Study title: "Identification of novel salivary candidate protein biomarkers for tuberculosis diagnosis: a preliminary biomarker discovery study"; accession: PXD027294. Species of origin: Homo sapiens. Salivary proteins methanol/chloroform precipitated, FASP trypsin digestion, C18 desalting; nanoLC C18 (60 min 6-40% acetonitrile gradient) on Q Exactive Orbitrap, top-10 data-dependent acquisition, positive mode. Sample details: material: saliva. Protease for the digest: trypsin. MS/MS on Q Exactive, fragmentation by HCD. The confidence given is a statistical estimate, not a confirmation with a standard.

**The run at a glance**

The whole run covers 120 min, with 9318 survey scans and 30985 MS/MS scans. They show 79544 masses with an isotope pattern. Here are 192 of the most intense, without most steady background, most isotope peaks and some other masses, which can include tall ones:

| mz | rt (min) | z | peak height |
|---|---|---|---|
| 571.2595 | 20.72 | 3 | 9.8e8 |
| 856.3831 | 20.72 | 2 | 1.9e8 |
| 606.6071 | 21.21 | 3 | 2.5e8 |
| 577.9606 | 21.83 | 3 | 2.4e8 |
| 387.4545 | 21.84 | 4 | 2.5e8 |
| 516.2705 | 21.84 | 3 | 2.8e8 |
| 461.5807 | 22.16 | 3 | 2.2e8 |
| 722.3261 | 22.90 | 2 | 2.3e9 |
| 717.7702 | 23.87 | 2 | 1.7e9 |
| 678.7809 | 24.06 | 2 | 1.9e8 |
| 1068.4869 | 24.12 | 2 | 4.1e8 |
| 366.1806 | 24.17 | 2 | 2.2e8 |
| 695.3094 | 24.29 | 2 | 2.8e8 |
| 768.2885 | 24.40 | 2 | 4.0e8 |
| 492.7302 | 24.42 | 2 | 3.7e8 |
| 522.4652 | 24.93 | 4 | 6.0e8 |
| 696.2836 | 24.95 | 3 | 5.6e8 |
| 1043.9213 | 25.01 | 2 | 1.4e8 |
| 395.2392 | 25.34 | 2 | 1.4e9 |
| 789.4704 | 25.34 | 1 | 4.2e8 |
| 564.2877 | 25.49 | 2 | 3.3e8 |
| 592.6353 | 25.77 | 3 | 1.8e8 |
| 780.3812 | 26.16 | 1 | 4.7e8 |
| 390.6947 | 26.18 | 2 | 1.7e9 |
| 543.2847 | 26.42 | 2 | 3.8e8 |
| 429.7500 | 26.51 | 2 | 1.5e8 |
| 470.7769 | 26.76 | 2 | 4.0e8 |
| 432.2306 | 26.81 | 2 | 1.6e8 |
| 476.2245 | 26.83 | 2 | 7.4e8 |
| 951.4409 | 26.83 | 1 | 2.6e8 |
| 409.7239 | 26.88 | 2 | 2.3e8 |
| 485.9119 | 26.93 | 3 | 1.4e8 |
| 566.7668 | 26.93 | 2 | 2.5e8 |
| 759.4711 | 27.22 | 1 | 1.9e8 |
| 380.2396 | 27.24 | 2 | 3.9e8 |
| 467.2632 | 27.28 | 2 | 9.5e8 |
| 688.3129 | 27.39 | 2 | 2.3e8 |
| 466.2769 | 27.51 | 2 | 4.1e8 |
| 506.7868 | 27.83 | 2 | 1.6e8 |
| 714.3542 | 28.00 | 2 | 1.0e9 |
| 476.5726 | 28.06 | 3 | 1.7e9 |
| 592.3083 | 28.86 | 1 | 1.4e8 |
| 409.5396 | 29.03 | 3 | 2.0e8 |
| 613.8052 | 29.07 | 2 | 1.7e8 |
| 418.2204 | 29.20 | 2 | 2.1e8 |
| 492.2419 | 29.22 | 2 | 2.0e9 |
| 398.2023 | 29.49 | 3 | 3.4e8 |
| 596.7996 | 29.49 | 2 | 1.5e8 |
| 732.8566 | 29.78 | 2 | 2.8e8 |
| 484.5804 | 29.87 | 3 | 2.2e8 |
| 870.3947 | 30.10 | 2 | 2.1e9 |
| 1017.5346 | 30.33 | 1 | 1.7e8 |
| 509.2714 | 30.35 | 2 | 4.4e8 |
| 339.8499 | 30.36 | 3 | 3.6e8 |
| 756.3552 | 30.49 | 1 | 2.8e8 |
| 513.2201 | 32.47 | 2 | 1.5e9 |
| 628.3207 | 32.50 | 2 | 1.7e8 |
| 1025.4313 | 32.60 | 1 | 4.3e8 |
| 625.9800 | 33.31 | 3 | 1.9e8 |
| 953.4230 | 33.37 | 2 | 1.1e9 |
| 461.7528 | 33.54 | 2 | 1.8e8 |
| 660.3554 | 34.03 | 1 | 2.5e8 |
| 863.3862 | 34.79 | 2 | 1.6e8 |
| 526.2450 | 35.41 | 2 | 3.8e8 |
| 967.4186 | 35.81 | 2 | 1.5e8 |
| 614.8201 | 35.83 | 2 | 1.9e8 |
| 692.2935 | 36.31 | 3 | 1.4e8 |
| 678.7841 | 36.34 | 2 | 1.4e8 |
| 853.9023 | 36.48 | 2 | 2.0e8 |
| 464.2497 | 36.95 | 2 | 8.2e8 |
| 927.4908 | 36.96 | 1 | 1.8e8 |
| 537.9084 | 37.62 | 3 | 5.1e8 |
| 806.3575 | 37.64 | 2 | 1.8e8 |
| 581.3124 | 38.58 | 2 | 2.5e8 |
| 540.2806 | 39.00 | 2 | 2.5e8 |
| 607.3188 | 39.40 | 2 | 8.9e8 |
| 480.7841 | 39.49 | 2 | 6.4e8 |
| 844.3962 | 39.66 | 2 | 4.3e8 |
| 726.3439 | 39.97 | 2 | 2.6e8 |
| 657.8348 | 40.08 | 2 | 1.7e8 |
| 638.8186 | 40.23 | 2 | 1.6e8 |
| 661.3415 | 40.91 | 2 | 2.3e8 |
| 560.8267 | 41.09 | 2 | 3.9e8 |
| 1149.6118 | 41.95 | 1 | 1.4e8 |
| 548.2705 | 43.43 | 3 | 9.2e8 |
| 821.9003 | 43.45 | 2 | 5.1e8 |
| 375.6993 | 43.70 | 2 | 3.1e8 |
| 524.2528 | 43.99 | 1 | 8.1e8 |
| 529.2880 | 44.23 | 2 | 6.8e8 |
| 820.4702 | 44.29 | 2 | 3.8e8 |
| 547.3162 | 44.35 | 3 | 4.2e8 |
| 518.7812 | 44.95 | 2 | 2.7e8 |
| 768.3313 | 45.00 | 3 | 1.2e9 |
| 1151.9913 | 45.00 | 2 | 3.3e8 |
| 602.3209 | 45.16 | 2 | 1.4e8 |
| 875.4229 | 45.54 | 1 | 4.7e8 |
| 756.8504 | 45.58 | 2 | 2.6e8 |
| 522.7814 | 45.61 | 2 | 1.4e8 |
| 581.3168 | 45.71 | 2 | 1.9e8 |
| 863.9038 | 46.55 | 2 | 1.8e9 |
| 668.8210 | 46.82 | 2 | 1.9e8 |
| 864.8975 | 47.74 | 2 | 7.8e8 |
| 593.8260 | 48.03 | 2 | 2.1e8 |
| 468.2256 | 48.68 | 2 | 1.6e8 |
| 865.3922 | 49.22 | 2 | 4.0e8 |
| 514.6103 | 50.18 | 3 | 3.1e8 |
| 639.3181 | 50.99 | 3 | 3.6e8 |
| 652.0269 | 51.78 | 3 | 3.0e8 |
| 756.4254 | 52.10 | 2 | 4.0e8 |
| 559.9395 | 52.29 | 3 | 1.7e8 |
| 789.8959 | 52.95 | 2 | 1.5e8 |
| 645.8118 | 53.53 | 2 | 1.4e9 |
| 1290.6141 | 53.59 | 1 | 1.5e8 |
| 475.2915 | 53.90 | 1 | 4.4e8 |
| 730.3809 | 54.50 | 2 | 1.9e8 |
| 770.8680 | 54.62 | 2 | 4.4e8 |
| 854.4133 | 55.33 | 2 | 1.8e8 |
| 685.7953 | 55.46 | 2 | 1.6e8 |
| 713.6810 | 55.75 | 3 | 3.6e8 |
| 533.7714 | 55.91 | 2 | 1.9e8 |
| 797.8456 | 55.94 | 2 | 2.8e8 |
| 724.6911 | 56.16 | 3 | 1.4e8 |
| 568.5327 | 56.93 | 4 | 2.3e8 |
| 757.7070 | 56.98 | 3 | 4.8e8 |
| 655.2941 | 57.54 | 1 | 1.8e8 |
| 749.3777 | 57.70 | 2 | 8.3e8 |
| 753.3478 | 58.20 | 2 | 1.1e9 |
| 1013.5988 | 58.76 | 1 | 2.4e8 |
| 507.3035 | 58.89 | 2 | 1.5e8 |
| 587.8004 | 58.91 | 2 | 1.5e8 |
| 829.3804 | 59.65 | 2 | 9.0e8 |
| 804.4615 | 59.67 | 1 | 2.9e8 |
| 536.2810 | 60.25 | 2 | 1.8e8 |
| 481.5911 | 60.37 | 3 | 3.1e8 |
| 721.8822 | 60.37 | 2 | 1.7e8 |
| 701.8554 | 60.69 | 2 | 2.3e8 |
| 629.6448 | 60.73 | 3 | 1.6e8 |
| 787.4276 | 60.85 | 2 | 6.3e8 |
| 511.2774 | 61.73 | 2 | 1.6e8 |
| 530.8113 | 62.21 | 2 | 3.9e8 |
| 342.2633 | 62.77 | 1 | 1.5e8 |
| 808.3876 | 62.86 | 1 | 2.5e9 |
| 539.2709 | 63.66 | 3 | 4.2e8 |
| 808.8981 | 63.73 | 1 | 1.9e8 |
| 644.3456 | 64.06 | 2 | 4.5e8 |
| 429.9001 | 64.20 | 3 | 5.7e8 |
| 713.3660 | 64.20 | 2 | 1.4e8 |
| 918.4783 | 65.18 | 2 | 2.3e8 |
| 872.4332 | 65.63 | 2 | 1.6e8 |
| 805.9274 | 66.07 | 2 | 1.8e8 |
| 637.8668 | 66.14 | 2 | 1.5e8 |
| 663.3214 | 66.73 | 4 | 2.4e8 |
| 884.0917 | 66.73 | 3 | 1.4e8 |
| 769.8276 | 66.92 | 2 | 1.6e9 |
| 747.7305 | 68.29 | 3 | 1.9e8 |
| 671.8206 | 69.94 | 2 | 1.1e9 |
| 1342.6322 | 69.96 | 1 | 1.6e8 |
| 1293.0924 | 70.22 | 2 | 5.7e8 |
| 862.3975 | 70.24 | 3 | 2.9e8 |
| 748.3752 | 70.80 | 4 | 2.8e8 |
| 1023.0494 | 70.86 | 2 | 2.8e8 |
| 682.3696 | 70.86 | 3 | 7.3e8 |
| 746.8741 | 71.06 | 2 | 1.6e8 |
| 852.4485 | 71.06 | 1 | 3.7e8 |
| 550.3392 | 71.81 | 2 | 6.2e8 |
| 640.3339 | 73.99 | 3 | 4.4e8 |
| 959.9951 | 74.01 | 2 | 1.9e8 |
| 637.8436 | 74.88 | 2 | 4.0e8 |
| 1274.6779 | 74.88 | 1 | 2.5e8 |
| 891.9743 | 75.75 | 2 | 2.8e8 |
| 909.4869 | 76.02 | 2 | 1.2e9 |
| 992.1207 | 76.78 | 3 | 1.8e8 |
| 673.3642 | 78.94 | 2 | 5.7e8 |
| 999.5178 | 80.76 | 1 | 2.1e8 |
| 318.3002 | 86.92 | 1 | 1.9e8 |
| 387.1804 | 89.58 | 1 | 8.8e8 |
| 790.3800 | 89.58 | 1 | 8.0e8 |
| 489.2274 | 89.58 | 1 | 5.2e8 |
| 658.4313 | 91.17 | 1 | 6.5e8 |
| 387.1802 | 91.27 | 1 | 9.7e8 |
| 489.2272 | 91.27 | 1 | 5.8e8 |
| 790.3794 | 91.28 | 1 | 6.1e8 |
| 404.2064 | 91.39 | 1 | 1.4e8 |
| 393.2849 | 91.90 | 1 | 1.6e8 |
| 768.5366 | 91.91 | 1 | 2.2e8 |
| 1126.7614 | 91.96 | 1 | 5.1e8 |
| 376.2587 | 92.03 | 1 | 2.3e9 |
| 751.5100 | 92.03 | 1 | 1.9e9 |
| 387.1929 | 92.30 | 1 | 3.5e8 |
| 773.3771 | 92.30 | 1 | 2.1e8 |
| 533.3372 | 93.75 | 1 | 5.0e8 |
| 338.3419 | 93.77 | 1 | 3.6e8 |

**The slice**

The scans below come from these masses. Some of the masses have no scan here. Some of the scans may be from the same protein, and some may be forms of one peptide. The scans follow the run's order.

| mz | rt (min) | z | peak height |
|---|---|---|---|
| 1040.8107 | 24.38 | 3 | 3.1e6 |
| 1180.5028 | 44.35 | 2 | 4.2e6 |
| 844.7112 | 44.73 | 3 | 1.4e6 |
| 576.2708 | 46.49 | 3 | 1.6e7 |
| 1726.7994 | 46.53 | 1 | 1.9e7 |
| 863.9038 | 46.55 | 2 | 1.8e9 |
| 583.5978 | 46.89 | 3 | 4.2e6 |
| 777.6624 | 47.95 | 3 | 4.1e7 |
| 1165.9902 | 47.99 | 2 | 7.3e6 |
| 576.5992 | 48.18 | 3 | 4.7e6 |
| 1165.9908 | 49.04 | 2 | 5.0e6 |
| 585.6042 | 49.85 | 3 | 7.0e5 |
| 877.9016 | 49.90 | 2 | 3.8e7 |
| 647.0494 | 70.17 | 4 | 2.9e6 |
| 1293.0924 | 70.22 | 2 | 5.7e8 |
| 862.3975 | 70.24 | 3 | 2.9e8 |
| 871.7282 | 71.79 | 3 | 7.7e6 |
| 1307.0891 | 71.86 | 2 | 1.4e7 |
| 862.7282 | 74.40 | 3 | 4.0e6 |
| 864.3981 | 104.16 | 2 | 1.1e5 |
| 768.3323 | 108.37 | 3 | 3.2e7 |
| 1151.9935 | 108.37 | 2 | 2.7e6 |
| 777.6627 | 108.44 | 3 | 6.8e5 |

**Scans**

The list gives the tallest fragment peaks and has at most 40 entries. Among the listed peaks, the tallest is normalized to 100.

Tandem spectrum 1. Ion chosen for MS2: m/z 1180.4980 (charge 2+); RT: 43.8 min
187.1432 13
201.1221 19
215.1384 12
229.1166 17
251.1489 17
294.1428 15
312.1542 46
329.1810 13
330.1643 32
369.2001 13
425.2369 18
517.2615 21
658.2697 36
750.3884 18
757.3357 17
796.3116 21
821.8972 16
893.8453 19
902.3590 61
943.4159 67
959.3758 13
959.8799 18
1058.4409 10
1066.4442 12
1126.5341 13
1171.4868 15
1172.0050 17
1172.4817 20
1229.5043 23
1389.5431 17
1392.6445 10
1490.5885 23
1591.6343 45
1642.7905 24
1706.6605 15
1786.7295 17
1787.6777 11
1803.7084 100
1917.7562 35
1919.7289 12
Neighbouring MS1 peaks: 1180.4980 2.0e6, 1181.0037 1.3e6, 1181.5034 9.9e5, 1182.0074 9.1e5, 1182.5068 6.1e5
Peak annotations: y2 +H[Carbamidomethyl]R at 369.20; y4 +C[Carbamidomethyl]E at 658.27; y5 +V at 757.34; y6 +W at 943.42; y7 +D at 1058.44; y8 +N at 1172.48; y9 +G at 1229.50; y10 +C[Carbamidomethyl] at 1389.54; y11 +T at 1490.59; y12 +T at 1591.63; y12^2 at 796.31; y13 +D at 1706.66; y14 +P at 1803.71; y14^2 at 902.36; y15 +N at 1917.76; y15^2 at 959.38; y17^2 +TI at 1066.44; b2 +EV at 229.12; b3 +T at 330.16; y14-NH3^2 at 893.85; b3-H2O at 312.15; b4-H2O at 425.24; a2 at 201.12; parent-H2O^2 at 1171.49; internal TI-CO at 187.14; internal TI at 215.14; internal TIN at 329.18; y15^2+i at 959.88
Proposed sequence: EVTINPDTTC[Carbamidomethyl]GNDWVC[Carbamidomethyl]EH[Carbamidomethyl]R [leaning, 70%]
Protein: Alpha-amylase 1A (AMY1A, P0DUB6) (or a close relative), if the peptide is right

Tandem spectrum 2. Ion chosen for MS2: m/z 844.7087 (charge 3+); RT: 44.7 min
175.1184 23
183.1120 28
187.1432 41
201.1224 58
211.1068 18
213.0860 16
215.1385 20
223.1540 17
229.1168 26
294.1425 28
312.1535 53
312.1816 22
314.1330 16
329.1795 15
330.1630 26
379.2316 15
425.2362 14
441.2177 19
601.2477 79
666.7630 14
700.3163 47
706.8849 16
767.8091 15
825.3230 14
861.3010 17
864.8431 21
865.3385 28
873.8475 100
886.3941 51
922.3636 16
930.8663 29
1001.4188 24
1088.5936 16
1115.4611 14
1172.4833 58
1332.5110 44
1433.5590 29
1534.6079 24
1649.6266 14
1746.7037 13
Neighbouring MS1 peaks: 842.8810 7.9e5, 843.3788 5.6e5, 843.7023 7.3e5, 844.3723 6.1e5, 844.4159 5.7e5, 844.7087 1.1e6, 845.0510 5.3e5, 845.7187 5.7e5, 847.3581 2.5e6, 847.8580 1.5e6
Peak annotations: y1 +R at 175.12; y3 +EH at 441.22; y4 +C[Carbamidomethyl] at 601.25; y5 +V at 700.32; y6 +W at 886.39; y7 +D at 1001.42; y8 +N at 1115.46; y9 +G at 1172.48; y10 +C[Carbamidomethyl] at 1332.51; y10^2 at 666.76; y11 +T at 1433.56; y12 +T at 1534.61; y12^2 at 767.81; y13 +D at 1649.63; y13^2 at 825.32; y14 +P at 1746.70; y14^2 at 873.85; y15^2 +N at 930.87; y14-H2O^2 at 864.84; y14-NH3^2 at 865.34; y15-NH3^2 at 922.36; internal VT-H2O at 183.11; internal TI-CO at 187.14; internal VT at 201.12; internal EV-H2O at 211.11; internal PD at 213.09; internal TI at 215.14; internal EV at 229.12; internal EVT-H2O at 312.15; internal PDT at 314.13; internal TIN at 329.18; internal EVT at 330.16
Proposed sequence: TKEVTINPDTTC[Carbamidomethyl]GNDWVC[Carbamidomethyl]EHR [confident, 99%]
Protein: Alpha-amylase 1A (AMY1A, P0DUB6)

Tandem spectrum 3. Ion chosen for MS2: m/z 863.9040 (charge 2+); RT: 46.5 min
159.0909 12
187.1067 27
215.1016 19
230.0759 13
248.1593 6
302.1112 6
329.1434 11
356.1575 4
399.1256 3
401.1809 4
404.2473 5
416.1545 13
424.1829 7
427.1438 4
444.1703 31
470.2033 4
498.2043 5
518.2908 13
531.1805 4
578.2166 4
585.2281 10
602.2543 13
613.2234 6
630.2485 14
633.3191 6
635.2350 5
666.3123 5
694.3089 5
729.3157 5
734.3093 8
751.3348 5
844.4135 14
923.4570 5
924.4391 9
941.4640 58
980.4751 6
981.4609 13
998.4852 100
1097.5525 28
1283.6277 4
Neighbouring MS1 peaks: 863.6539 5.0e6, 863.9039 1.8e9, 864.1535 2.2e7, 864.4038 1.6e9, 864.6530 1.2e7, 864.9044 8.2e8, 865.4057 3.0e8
Peak annotations: y2 +TK at 248.16; y4 +GV at 404.25; y5 +N at 518.29; y6 +D at 633.32; y8 +PN at 844.41; y9 +P at 941.46; y10 +G at 998.49; y11 +V at 1097.55; y12 +W at 1283.63; b2 +DV at 215.10; b3 +N at 329.14; b4 +D at 444.17; b5 +W at 630.25; b6 +V at 729.32; y9-H2O at 923.46; y9-NH3 at 924.44; y10-H2O at 980.48; y10-NH3 at 981.46; b4-NH3 at 427.14; b5-NH3 at 613.22; a2 at 187.11; a5 at 602.25; internal ND at 230.08; internal DW at 302.11; internal DWV at 401.18; internal NDW at 416.15; internal PPND at 424.18; imm W at 159.09
Proposed sequence: DVNDWVGPPNDNGVTK [confident, 99%]
Protein: Alpha-amylase 1A (AMY1A, P0DUB6)

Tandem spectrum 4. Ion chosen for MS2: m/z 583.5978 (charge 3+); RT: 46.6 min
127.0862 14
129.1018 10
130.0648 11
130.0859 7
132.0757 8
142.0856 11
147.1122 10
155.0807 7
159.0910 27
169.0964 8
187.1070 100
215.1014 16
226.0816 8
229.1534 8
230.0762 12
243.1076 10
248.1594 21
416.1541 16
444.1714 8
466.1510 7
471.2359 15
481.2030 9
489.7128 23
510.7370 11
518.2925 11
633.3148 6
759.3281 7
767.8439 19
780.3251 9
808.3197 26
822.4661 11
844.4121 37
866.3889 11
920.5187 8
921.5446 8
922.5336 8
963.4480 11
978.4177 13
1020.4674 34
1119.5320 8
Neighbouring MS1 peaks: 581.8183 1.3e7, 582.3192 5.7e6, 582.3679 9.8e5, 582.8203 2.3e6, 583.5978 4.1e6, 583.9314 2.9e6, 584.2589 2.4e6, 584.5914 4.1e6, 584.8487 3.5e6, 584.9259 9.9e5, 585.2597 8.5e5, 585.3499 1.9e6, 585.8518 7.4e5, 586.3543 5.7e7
Peak annotations: none
Proposed sequence: unidentified

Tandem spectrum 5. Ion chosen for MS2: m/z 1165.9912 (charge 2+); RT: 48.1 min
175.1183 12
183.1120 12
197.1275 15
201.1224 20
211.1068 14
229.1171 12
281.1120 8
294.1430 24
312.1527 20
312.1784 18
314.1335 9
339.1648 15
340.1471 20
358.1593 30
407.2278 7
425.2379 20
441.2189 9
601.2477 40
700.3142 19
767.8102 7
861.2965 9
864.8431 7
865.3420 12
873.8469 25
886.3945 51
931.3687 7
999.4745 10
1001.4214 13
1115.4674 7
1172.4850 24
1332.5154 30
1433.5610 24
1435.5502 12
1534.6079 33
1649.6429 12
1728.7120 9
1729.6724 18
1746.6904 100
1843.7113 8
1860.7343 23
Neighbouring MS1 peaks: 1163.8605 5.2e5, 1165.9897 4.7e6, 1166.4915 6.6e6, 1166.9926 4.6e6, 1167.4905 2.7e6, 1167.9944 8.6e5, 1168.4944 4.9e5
Against scan 2, this peptide measures about 201.14 Da lighter. Shared peaks include that scan's y9, y10, y11, y12, y12^2, y13, y14 and y14^2.
Peak annotations: y1 +R at 175.12; y2 +H at 312.18; y3 +E at 441.22; y4 +C[Carbamidomethyl] at 601.25; y5 +V at 700.31; y6 +W at 886.39; y7 +D at 1001.42; y8 +N at 1115.47; y9 +G at 1172.49; y10 +C[Carbamidomethyl] at 1332.52; y11 +T at 1433.56; y12 +T at 1534.61; y12^2 at 767.81; y13 +D at 1649.64; y14 +P at 1746.69; y14^2 at 873.85; y15 +N at 1860.73; b2 +EV at 229.12; b3 +T[Formyl] at 358.16; y14-NH3 at 1729.67; y14-H2O^2 at 864.84; y14-NH3^2 at 865.34; y15-NH3 at 1843.71; b2-H2O at 211.11; b3-H2O at 340.15; a2 at 201.12; internal PDT at 314.13
Proposed sequence: EVT[Formyl]INPDTTC[Carbamidomethyl]GNDWVC[Carbamidomethyl]EHR [fairly confident, 90%]
Protein: Alpha-amylase 1A (AMY1A, P0DUB6) (or a close relative)

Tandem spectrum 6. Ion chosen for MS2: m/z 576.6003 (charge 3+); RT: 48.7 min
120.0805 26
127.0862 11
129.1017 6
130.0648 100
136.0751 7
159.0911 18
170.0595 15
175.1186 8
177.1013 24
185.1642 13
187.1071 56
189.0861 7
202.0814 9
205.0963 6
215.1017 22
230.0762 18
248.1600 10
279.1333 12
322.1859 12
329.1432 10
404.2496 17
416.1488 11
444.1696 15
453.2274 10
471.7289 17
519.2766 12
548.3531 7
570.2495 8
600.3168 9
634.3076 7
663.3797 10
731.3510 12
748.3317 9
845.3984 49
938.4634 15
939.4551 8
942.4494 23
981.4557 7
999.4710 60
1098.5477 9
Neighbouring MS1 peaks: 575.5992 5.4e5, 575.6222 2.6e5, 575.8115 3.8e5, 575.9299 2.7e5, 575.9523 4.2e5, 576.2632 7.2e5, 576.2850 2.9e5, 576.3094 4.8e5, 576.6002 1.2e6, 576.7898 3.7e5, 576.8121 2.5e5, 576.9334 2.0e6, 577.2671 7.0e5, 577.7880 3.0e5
Relative to scan 3, this peptide measures about 0.99 Da heavier. Shared peaks include scan 3's b2, b3, b4, y2 and y4. Moved by the same mass: scan 3's y5 to 519.28, y6 to 634.31, y8 to 845.40, y9 to 942.45, y10 to 999.47.
Peak annotations: y2 +TK at 248.16; y4 +GV at 404.25; y5 +N[Deamidated] at 519.28; y6 +D at 634.31; y8 +PN at 845.40; y9 +P at 942.45; y9^2 at 471.73; y10 +G at 999.47; y11 +V at 1098.55; b2 +DV at 215.10; b3 +N at 329.14; b4 +D at 444.17; y1-H2O at 129.10; y10-H2O at 981.46; a2 at 187.11; internal ND-CO at 202.08; internal ND at 230.08; imm W at 159.09
Proposed sequence: DVNDWVGPPNDN[Deamidated]GVTK [confident, 99%]
Protein: Alpha-amylase 1A (AMY1A, P0DUB6)

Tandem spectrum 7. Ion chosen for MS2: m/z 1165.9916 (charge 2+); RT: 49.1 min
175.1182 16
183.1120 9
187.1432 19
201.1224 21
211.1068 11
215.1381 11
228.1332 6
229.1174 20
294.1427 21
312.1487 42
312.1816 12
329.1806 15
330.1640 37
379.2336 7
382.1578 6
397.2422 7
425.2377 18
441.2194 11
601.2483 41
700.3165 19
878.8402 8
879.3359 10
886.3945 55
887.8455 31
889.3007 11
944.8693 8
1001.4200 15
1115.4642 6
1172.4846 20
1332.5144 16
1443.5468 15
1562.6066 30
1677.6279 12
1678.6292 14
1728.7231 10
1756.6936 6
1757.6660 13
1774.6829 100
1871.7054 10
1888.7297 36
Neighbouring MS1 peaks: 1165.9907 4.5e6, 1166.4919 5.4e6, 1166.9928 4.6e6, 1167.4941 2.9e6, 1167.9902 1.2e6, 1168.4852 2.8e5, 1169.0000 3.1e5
Peak annotations: y1 +R at 175.12; y3 +EH at 441.22; y4 +C[Carbamidomethyl] at 601.25; y5 +V at 700.32; y6 +W at 886.39; y7 +D at 1001.42; y8 +N at 1115.46; y9 +G at 1172.48; y10 +C[Carbamidomethyl] at 1332.51; y12 +TT[Formyl] at 1562.61; y13 +D at 1677.63; y14 +P at 1774.68; y14^2 at 887.85; y15 +N at 1888.73; y15^2 at 944.87; b2 +EV at 229.12; b3 +T at 330.16; y11-H2O at 1443.55; y14-NH3 at 1757.67; y14-H2O^2 at 878.84; y14-NH3^2 at 879.34; y15-NH3 at 1871.71; b2-H2O at 211.11; b4-H2O at 425.24; a2 at 201.12; internal TI-CO at 187.14; internal TI at 215.14; internal IN at 228.13; internal TIN at 329.18; y13+i at 1678.63
Proposed sequence: EVTINPDTT[Formyl]C[Carbamidomethyl]GNDWVC[Carbamidomethyl]EHR [tentative, 50%] or EVTINPDT[Formyl]TC[Carbamidomethyl]GNDWVC[Carbamidomethyl]EHR [tentative, 40%]
Same sequence; the site is what is uncertain.
Protein: Alpha-amylase 1A (AMY1A, P0DUB6) (or a close relative)

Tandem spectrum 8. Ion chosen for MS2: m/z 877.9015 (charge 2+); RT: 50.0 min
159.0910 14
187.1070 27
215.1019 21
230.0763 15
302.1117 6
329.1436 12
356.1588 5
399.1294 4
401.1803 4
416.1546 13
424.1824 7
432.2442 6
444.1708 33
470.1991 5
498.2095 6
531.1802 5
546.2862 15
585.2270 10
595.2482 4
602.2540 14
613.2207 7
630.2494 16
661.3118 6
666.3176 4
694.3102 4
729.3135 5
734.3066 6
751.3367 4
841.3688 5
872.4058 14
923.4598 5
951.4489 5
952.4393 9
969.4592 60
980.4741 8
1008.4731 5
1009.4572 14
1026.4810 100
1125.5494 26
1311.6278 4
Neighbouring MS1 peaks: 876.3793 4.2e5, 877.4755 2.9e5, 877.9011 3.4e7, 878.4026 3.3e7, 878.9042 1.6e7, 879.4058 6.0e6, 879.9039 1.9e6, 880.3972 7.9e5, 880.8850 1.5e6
Against scan 3, this peptide measures about 28.00 Da heavier. Recurring here: that scan's b2, b3, b4, b5 and b6. Shifted by that mass: that scan's y4 to 432.24, y5 to 546.29, y6 to 661.31, y8 to 872.41, y9 to 969.46.
Peak annotations: y4 at 432.24; y5 +N at 546.29; y6 +D at 661.31; y8 +PN at 872.41; y9 +P at 969.46; y10 +G at 1026.48; y11 +V at 1125.55; y12 +W at 1311.63; b2 +DV at 215.10; b3 +N at 329.14; b4 +D at 444.17; b5 +W at 630.25; b6 +V at 729.31; y9-H2O at 951.45; y9-NH3 at 952.44; y10-H2O at 1008.47; y10-NH3 at 1009.46; b5-NH3 at 613.22; a2 at 187.11; a5 at 602.25; internal ND at 230.08; internal DW at 302.11; internal DWV at 401.18; internal NDW at 416.15; internal PPND at 424.18; internal PPNDNG at 595.25; imm W at 159.09
Proposed sequence: DVNDWVGPPNDNGVT[Formyl]K [fairly confident, 85%]
Protein: Alpha-amylase 1A (AMY1A, P0DUB6)

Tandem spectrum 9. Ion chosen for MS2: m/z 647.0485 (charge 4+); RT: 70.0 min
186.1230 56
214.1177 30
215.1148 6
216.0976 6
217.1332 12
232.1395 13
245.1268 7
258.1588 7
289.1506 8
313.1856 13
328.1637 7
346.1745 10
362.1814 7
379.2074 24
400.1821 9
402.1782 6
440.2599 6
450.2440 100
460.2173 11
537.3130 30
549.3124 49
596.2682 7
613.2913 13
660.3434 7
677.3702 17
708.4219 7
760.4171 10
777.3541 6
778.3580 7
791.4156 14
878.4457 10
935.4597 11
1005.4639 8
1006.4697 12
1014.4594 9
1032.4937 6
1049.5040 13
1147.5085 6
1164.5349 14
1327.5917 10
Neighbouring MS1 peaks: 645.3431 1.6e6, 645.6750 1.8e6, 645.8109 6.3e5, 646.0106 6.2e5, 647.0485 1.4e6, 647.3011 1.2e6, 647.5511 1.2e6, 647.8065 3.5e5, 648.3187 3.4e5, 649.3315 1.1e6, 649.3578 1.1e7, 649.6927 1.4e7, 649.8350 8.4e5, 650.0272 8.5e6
Peak annotations: y2 +GR at 232.14; y3 +F at 379.21; y4 +A at 450.24; y5 +V at 549.31; y6 +Q at 677.37; y7 +N at 791.42; y8 +S at 878.45; y9 +G at 935.46; y10 +N at 1049.50; y11 +D at 1164.53; y12 +Y at 1327.59; b2 +NV at 214.12; b3 +V at 313.19; b6 +DGQ at 613.29; y2-NH3 at 215.11; y3-NH3 at 362.18; y6-NH3 at 660.34; y11-NH3 at 1147.51; b6-NH3 at 596.27; a2 at 186.12; internal TN at 216.10; internal PF-CO at 217.13; internal PF at 245.13; internal PFT-H2O at 328.16; internal PFT at 346.17; internal VDGQ at 400.18; internal TNW at 402.18; internal PFTN at 460.22
Proposed sequence: NVVDGQPFTNWYDNGSNQVAFGR [confident, 99%]
Protein: Alpha-amylase 1A (AMY1A, P0DUB6) (or a close relative)

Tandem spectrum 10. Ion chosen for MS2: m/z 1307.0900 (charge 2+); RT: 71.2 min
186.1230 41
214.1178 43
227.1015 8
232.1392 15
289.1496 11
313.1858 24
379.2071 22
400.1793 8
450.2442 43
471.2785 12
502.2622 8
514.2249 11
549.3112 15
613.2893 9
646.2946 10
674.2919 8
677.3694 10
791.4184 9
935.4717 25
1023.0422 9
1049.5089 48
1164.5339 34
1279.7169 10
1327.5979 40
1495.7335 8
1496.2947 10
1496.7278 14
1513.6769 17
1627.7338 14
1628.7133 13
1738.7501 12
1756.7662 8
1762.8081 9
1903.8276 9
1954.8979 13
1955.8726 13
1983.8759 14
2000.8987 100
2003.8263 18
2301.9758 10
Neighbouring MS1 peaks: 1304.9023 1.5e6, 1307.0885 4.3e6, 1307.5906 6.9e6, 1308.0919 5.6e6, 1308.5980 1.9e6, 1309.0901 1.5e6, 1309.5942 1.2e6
Against scan 9, the neutral mass is about 28.00 Da heavier. The peaks in common include scan 9's y4, y5, y6, y7, y9, y10, y11 and y12.
Peak annotations: y2 +GR at 232.14; y3 +F at 379.21; y4 +A at 450.24; y5 +V at 549.31; y6 +Q at 677.37; y7 +N at 791.42; y9 +GS at 935.47; y10 +N at 1049.51; y11 +D at 1164.53; y12 +Y at 1327.60; y13 +W at 1513.68; y15 +T[Formyl]N at 1756.77; y16 +F at 1903.83; b2 +NV at 214.12; b3 +V at 313.19; b6 +DGQ at 613.29; y15-H2O at 1738.75; a2 at 186.12; internal VDGQ at 400.18; internal PFT[Formyl]NW at 674.29
Proposed sequence: NVVDGQPFT[Formyl]NWYDNGSNQVAFGR [fairly confident, 90%]
Protein: Alpha-amylase 1A (AMY1A, P0DUB6) (or a close relative)

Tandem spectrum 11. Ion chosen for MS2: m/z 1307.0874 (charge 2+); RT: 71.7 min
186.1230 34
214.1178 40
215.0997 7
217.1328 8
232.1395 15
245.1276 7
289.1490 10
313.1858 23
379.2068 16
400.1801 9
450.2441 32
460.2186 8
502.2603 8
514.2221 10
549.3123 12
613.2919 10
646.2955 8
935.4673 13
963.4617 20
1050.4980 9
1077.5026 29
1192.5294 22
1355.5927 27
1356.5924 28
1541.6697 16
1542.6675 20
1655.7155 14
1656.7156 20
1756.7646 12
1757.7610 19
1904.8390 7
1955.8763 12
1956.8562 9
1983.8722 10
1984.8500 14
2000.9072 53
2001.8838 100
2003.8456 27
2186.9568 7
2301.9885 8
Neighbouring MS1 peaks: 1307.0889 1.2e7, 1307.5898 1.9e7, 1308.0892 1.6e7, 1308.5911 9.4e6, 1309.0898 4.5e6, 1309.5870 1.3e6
The same precursor as scan 10. A modification may sit on another residue here, which would move the fragments between the two sites. Recurring here: scan 10's b2, b3, b6, y2, y3, y4, y5 and y15.
Peak annotations: y2 +GR at 232.14; y3 +F at 379.21; y4 +A at 450.24; y5 +V at 549.31; y9 at 963.46; y10 +N at 1077.50; y11 +D at 1192.53; y12 +Y at 1355.59; y13 +W at 1541.67; y14 +N at 1655.72; y15 +T at 1756.76; b2 +NV at 214.12; b3 +V at 313.19; b6 +DGQ at 613.29; a2 at 186.12; internal VD at 215.10; internal PF-CO at 217.13; internal PF at 245.13; internal VDGQ at 400.18; internal PFTN at 460.22; internal PFTNW at 646.30; y12+i at 1356.59; y13+i at 1542.67; y14+i at 1656.72; y15+i at 1757.76
Proposed sequence: NVVDGQPFTNWYDNGS[Formyl]NQVAFGR [fairly confident, 85%]
Protein: Alpha-amylase 1A (AMY1A, P0DUB6) (or a close relative)

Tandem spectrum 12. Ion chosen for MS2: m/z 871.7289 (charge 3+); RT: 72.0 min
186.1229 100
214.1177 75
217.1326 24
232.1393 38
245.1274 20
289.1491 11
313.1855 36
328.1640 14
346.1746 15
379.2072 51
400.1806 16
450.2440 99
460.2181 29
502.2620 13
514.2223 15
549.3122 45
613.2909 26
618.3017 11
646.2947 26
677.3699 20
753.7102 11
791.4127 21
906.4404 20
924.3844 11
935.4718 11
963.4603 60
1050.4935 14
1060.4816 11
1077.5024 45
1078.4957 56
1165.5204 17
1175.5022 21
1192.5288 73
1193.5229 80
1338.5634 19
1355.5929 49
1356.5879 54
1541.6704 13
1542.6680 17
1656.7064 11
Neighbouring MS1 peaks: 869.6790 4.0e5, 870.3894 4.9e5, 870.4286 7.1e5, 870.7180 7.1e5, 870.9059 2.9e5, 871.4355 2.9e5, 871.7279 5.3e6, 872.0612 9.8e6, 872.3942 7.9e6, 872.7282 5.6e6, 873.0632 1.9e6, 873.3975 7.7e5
The same neutral mass as scan 10, at another charge. A modification may sit on another residue here, which would move the fragments between the two sites. Shared peaks include that scan's b3, b6, y2, y3, y4, y5, y6 and y7.
Peak annotations: y2 +GR at 232.14; y3 +F at 379.21; y4 +A at 450.24; y5 +V at 549.31; y6 +Q at 677.37; y7 +N at 791.41; y8 +S[Formyl] at 906.44; y9 +G at 963.46; y10 +N at 1077.50; y11 +D at 1192.53; y12 +Y at 1355.59; y13 +W at 1541.67; b2 +NV at 214.12; b3 +V at 313.19; b6 +DGQ at 613.29; y10-NH3 at 1060.48; y11-NH3 at 1175.50; y12-NH3 at 1338.56; a2 at 186.12; internal PF-CO at 217.13; internal PF at 245.13; internal PFT-H2O at 328.16; internal PFT at 346.17; internal VDGQ at 400.18; internal PFTN at 460.22; internal PFTNW at 646.29; y11+i at 1193.52; y12+i at 1356.59; y13+i at 1542.67
Proposed sequence: NVVDGQPFTNWYDNGS[Formyl]NQVAFGR [fairly confident, 90%]
Protein: Alpha-amylase 1A (AMY1A, P0DUB6) (or a close relative)

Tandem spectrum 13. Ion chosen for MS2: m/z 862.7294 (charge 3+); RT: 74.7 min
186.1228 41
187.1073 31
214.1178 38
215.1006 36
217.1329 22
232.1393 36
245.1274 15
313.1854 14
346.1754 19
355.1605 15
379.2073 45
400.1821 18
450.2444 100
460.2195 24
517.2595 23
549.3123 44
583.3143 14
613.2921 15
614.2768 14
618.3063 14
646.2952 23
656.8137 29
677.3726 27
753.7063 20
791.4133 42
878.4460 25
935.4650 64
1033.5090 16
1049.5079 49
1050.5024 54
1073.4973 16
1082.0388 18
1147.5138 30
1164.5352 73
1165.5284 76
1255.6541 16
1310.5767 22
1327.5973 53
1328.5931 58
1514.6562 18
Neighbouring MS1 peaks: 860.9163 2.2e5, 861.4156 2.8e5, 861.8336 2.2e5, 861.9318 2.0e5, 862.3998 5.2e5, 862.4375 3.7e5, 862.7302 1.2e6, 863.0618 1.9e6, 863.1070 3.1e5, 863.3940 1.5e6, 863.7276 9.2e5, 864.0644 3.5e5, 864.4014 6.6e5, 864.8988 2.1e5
Peak annotations: y2 +GR at 232.14; y3 +F at 379.21; y4 +A at 450.24; y5 +V at 549.31; y6 +Q at 677.37; y7 +N at 791.41; y8 +S at 878.45; y9 +G at 935.47; y10 +N at 1049.51; y11 +D at 1164.54; y12 +Y at 1327.60; b2 +NV at 214.12; b3 +V at 313.19; b6 +DGQ at 613.29; y11-NH3 at 1147.51; y12-NH3 at 1310.58; a2 at 186.12; internal VD-CO at 187.11; internal VD at 215.10; internal PF-CO at 217.13; internal PF at 245.13; internal PFT at 346.18; internal VDGQ at 400.18; internal PFTN at 460.22; internal PFTNW at 646.30; y10+i at 1050.50; y11+i at 1165.53; y12+i at 1328.59
Proposed sequence: NVVDGQPFTNWYDNGSNQVAFGR isolated at M+1 [tentative, 50%] or NVVDGQPFTN[Deamidated]WYDNGSNQVAFGR [doubtful, 25%] or NVVDGQ[Deamidated]PFTNWYDNGSNQVAFGR [doubtful, 10%]
Protein: Alpha-amylase 1A (AMY1A, P0DUB6) (or a close relative), if the peptide is right

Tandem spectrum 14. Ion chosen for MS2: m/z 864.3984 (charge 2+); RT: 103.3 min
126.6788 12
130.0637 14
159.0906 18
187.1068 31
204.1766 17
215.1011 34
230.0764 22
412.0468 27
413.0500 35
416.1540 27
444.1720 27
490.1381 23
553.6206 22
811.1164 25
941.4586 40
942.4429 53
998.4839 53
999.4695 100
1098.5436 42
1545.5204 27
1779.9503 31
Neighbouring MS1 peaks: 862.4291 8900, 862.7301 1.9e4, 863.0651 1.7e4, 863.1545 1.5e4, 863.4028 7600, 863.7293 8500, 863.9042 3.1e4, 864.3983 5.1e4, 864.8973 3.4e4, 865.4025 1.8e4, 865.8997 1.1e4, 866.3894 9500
Same neutral mass as scan 6, in a different charge state, but 55 min later. Recurring here: scan 6's b2, b4, y9, y10 and y11.
Peak annotations: y9 at 942.44; y10 +G at 999.47; y11 +V at 1098.54; b2 +DV at 215.10; b4 +ND at 444.17; a2 at 187.11; internal ND at 230.08; internal NDW at 416.15; imm W at 159.09
Proposed sequence: DVNDWVGPPNDN[Deamidated]GVTK [leaning, 70%] or DVNDWVGPPN[Deamidated]DNGVTK [doubtful, 15%]
Same sequence; the site is what is uncertain.
Protein: Alpha-amylase 1A (AMY1A, P0DUB6)

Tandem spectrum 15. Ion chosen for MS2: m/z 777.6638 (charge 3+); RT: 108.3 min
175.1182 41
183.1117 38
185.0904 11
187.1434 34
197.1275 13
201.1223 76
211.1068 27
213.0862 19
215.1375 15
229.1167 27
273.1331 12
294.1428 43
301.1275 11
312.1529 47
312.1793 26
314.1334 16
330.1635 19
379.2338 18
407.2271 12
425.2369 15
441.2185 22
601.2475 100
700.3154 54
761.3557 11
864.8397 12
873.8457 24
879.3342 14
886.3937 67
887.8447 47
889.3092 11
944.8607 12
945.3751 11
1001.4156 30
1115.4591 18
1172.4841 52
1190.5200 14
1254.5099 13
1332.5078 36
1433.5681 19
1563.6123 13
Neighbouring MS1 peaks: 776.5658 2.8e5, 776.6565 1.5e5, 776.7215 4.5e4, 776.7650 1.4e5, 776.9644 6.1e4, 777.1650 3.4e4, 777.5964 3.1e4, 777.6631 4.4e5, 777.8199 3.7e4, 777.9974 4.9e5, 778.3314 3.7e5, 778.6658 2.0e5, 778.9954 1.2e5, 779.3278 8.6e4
The same neutral mass as scan 5, in a different charge state, but 60 min later. A modification may sit on another residue here, which would move the fragments between the two sites. Recurring here: that scan's y4, y5, y6, y7, y8, y9, y10 and y11.
Peak annotations: y1 +R at 175.12; y2 +H at 312.18; y3 +E at 441.22; y4 +C[Carbamidomethyl] at 601.25; y4^2 at 301.13; y5 +V at 700.32; y6 +W at 886.39; y7 +D at 1001.42; y8 +N at 1115.46; y9 +G at 1172.48; y10 +C[Carbamidomethyl] at 1332.51; y11 +T at 1433.57; y14^2 +PDT[Formyl] at 887.84; y15^2 +N at 944.86; b2 +EV at 229.12; b3 +T at 330.16; y14-NH3^2 at 879.33; b2-H2O at 211.11; b3-H2O at 312.15; b4-H2O at 425.24; a2 at 201.12; internal PD-CO at 185.09; internal TI-CO at 187.14; internal TI-H2O at 197.13; internal PD at 213.09; internal TI at 215.14
Proposed sequence: EVTINPDT[Formyl]TC[Carbamidomethyl]GNDWVC[Carbamidomethyl]EHR [leaning, 70%] or EVTINPDTT[Formyl]C[Carbamidomethyl]GNDWVC[Carbamidomethyl]EHR [doubtful, 15%]
Same sequence; the site is what is uncertain.
Protein: Alpha-amylase 1A (AMY1A, P0DUB6) (or a close relative)

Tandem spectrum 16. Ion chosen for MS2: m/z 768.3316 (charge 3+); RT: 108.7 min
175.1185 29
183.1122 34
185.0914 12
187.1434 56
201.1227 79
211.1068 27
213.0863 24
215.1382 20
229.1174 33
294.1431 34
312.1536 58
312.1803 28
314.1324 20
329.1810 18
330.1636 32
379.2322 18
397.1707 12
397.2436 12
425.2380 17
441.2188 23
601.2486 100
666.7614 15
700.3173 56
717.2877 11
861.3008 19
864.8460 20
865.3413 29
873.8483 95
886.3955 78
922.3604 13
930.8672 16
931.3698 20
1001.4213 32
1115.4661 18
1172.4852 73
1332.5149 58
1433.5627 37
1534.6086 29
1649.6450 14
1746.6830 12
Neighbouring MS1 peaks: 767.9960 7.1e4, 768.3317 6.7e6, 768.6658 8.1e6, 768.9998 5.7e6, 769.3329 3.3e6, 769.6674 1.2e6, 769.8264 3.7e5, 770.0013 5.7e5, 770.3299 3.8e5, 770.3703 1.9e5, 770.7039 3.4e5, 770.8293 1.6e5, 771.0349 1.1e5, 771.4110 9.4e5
Compared with scan 5, this peptide measures about 27.99 Da lighter. Shared peaks include that scan's y8, y9, y10, y11, y12, y13, y14 and y14^2. Shifted by that mass: scan 5's b3 to 330.16.
Peak annotations: y1 +R at 175.12; y2 +H at 312.18; y3 +E at 441.22; y4 +C[Carbamidomethyl] at 601.25; y5 +V at 700.32; y6 +W at 886.40; y7 +D at 1001.42; y8 +N at 1115.47; y9 +G at 1172.49; y10 +C[Carbamidomethyl] at 1332.51; y10^2 at 666.76; y11 +T at 1433.56; y11^2 at 717.29; y12 +T at 1534.61; y13 +D at 1649.65; y14 +P at 1746.68; y14^2 at 873.85; y15^2 +N at 930.87; b2 +EV at 229.12; b3 +T at 330.16; y14-H2O^2 at 864.85; y14-NH3^2 at 865.34; y15-NH3^2 at 922.36; b2-H2O at 211.11; b3-H2O at 312.15; b4-H2O at 425.24; a2 at 201.12; internal PD-CO at 185.09; internal TI-CO at 187.14; internal PD at 213.09; internal TI at 215.14; internal PDT at 314.13; internal TIN at 329.18; y15^2+i at 931.37
Proposed sequence: EVTINPDTTC[Carbamidomethyl]GNDWVC[Carbamidomethyl]EHR [confident, 99%]
Protein: Alpha-amylase 1A (AMY1A, P0DUB6) (or a close relative)

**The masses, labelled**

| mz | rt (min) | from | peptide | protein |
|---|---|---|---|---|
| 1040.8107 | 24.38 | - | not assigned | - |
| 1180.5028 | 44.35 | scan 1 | EVTINPDTTC[Carbamidomethyl]GNDWVC[Carbamidomethyl]EH[Carbamidomethyl]R (uncertain) | AMY1A (or a close relative), if the peptide is right |
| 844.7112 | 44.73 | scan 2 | TKEVTINPDTTC[Carbamidomethyl]GNDWVC[Carbamidomethyl]EHR | AMY1A |
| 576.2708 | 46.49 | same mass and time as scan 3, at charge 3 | DVNDWVGPPNDNGVTK | AMY1A |
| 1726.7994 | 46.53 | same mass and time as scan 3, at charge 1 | DVNDWVGPPNDNGVTK | AMY1A |
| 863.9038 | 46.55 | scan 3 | DVNDWVGPPNDNGVTK | AMY1A |
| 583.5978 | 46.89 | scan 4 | not assigned | - |
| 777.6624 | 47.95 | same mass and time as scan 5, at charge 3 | EVT[Formyl]INPDTTC[Carbamidomethyl]GNDWVC[Carbamidomethyl]EHR | AMY1A (or a close relative) |
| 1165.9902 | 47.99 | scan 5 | EVT[Formyl]INPDTTC[Carbamidomethyl]GNDWVC[Carbamidomethyl]EHR | AMY1A (or a close relative) |
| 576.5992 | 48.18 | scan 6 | DVNDWVGPPNDN[Deamidated]GVTK | AMY1A |
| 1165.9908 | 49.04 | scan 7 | EVTINPDTT[Formyl]C[Carbamidomethyl]GNDWVC[Carbamidomethyl]EHR (site uncertain) | AMY1A (or a close relative) |
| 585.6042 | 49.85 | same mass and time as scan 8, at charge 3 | DVNDWVGPPNDNGVT[Formyl]K | AMY1A |
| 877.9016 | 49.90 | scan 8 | DVNDWVGPPNDNGVT[Formyl]K | AMY1A |
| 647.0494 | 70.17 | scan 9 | NVVDGQPFTNWYDNGSNQVAFGR | AMY1A (or a close relative) |
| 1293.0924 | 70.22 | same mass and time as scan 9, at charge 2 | NVVDGQPFTNWYDNGSNQVAFGR | AMY1A (or a close relative) |
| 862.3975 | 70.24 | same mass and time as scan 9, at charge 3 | NVVDGQPFTNWYDNGSNQVAFGR | AMY1A (or a close relative) |
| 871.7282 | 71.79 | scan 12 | NVVDGQPFTNWYDNGS[Formyl]NQVAFGR | AMY1A (or a close relative) |
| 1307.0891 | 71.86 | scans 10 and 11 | NVVDGQPFT[Formyl]NWYDNGSNQVAFGR | AMY1A (or a close relative) |
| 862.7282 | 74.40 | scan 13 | NVVDGQPFTNWYDNGSNQVAFGR isolated at M+1 (only a guess) | AMY1A (or a close relative), if the peptide is right |
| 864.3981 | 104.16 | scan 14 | DVNDWVGPPNDN[Deamidated]GVTK (site uncertain) | AMY1A |
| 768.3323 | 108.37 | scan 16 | EVTINPDTTC[Carbamidomethyl]GNDWVC[Carbamidomethyl]EHR | AMY1A (or a close relative) |
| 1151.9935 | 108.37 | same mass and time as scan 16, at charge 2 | EVTINPDTTC[Carbamidomethyl]GNDWVC[Carbamidomethyl]EHR | AMY1A (or a close relative) |
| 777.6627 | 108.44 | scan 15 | EVTINPDT[Formyl]TC[Carbamidomethyl]GNDWVC[Carbamidomethyl]EHR (site uncertain) | AMY1A (or a close relative) |

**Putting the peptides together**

- Scans 2, 3, 5, 6, 7, 8, 9, 10, 11, 12, 14, 15 and 16: 4 peptides of Alpha-amylase 1A (AMY1A, P0DUB6). These scans cover residues 368-402 and 414-436 of its 511 residues. 2 of the peptides could also come from a close relative. Scans 1 and 13 may belong here too.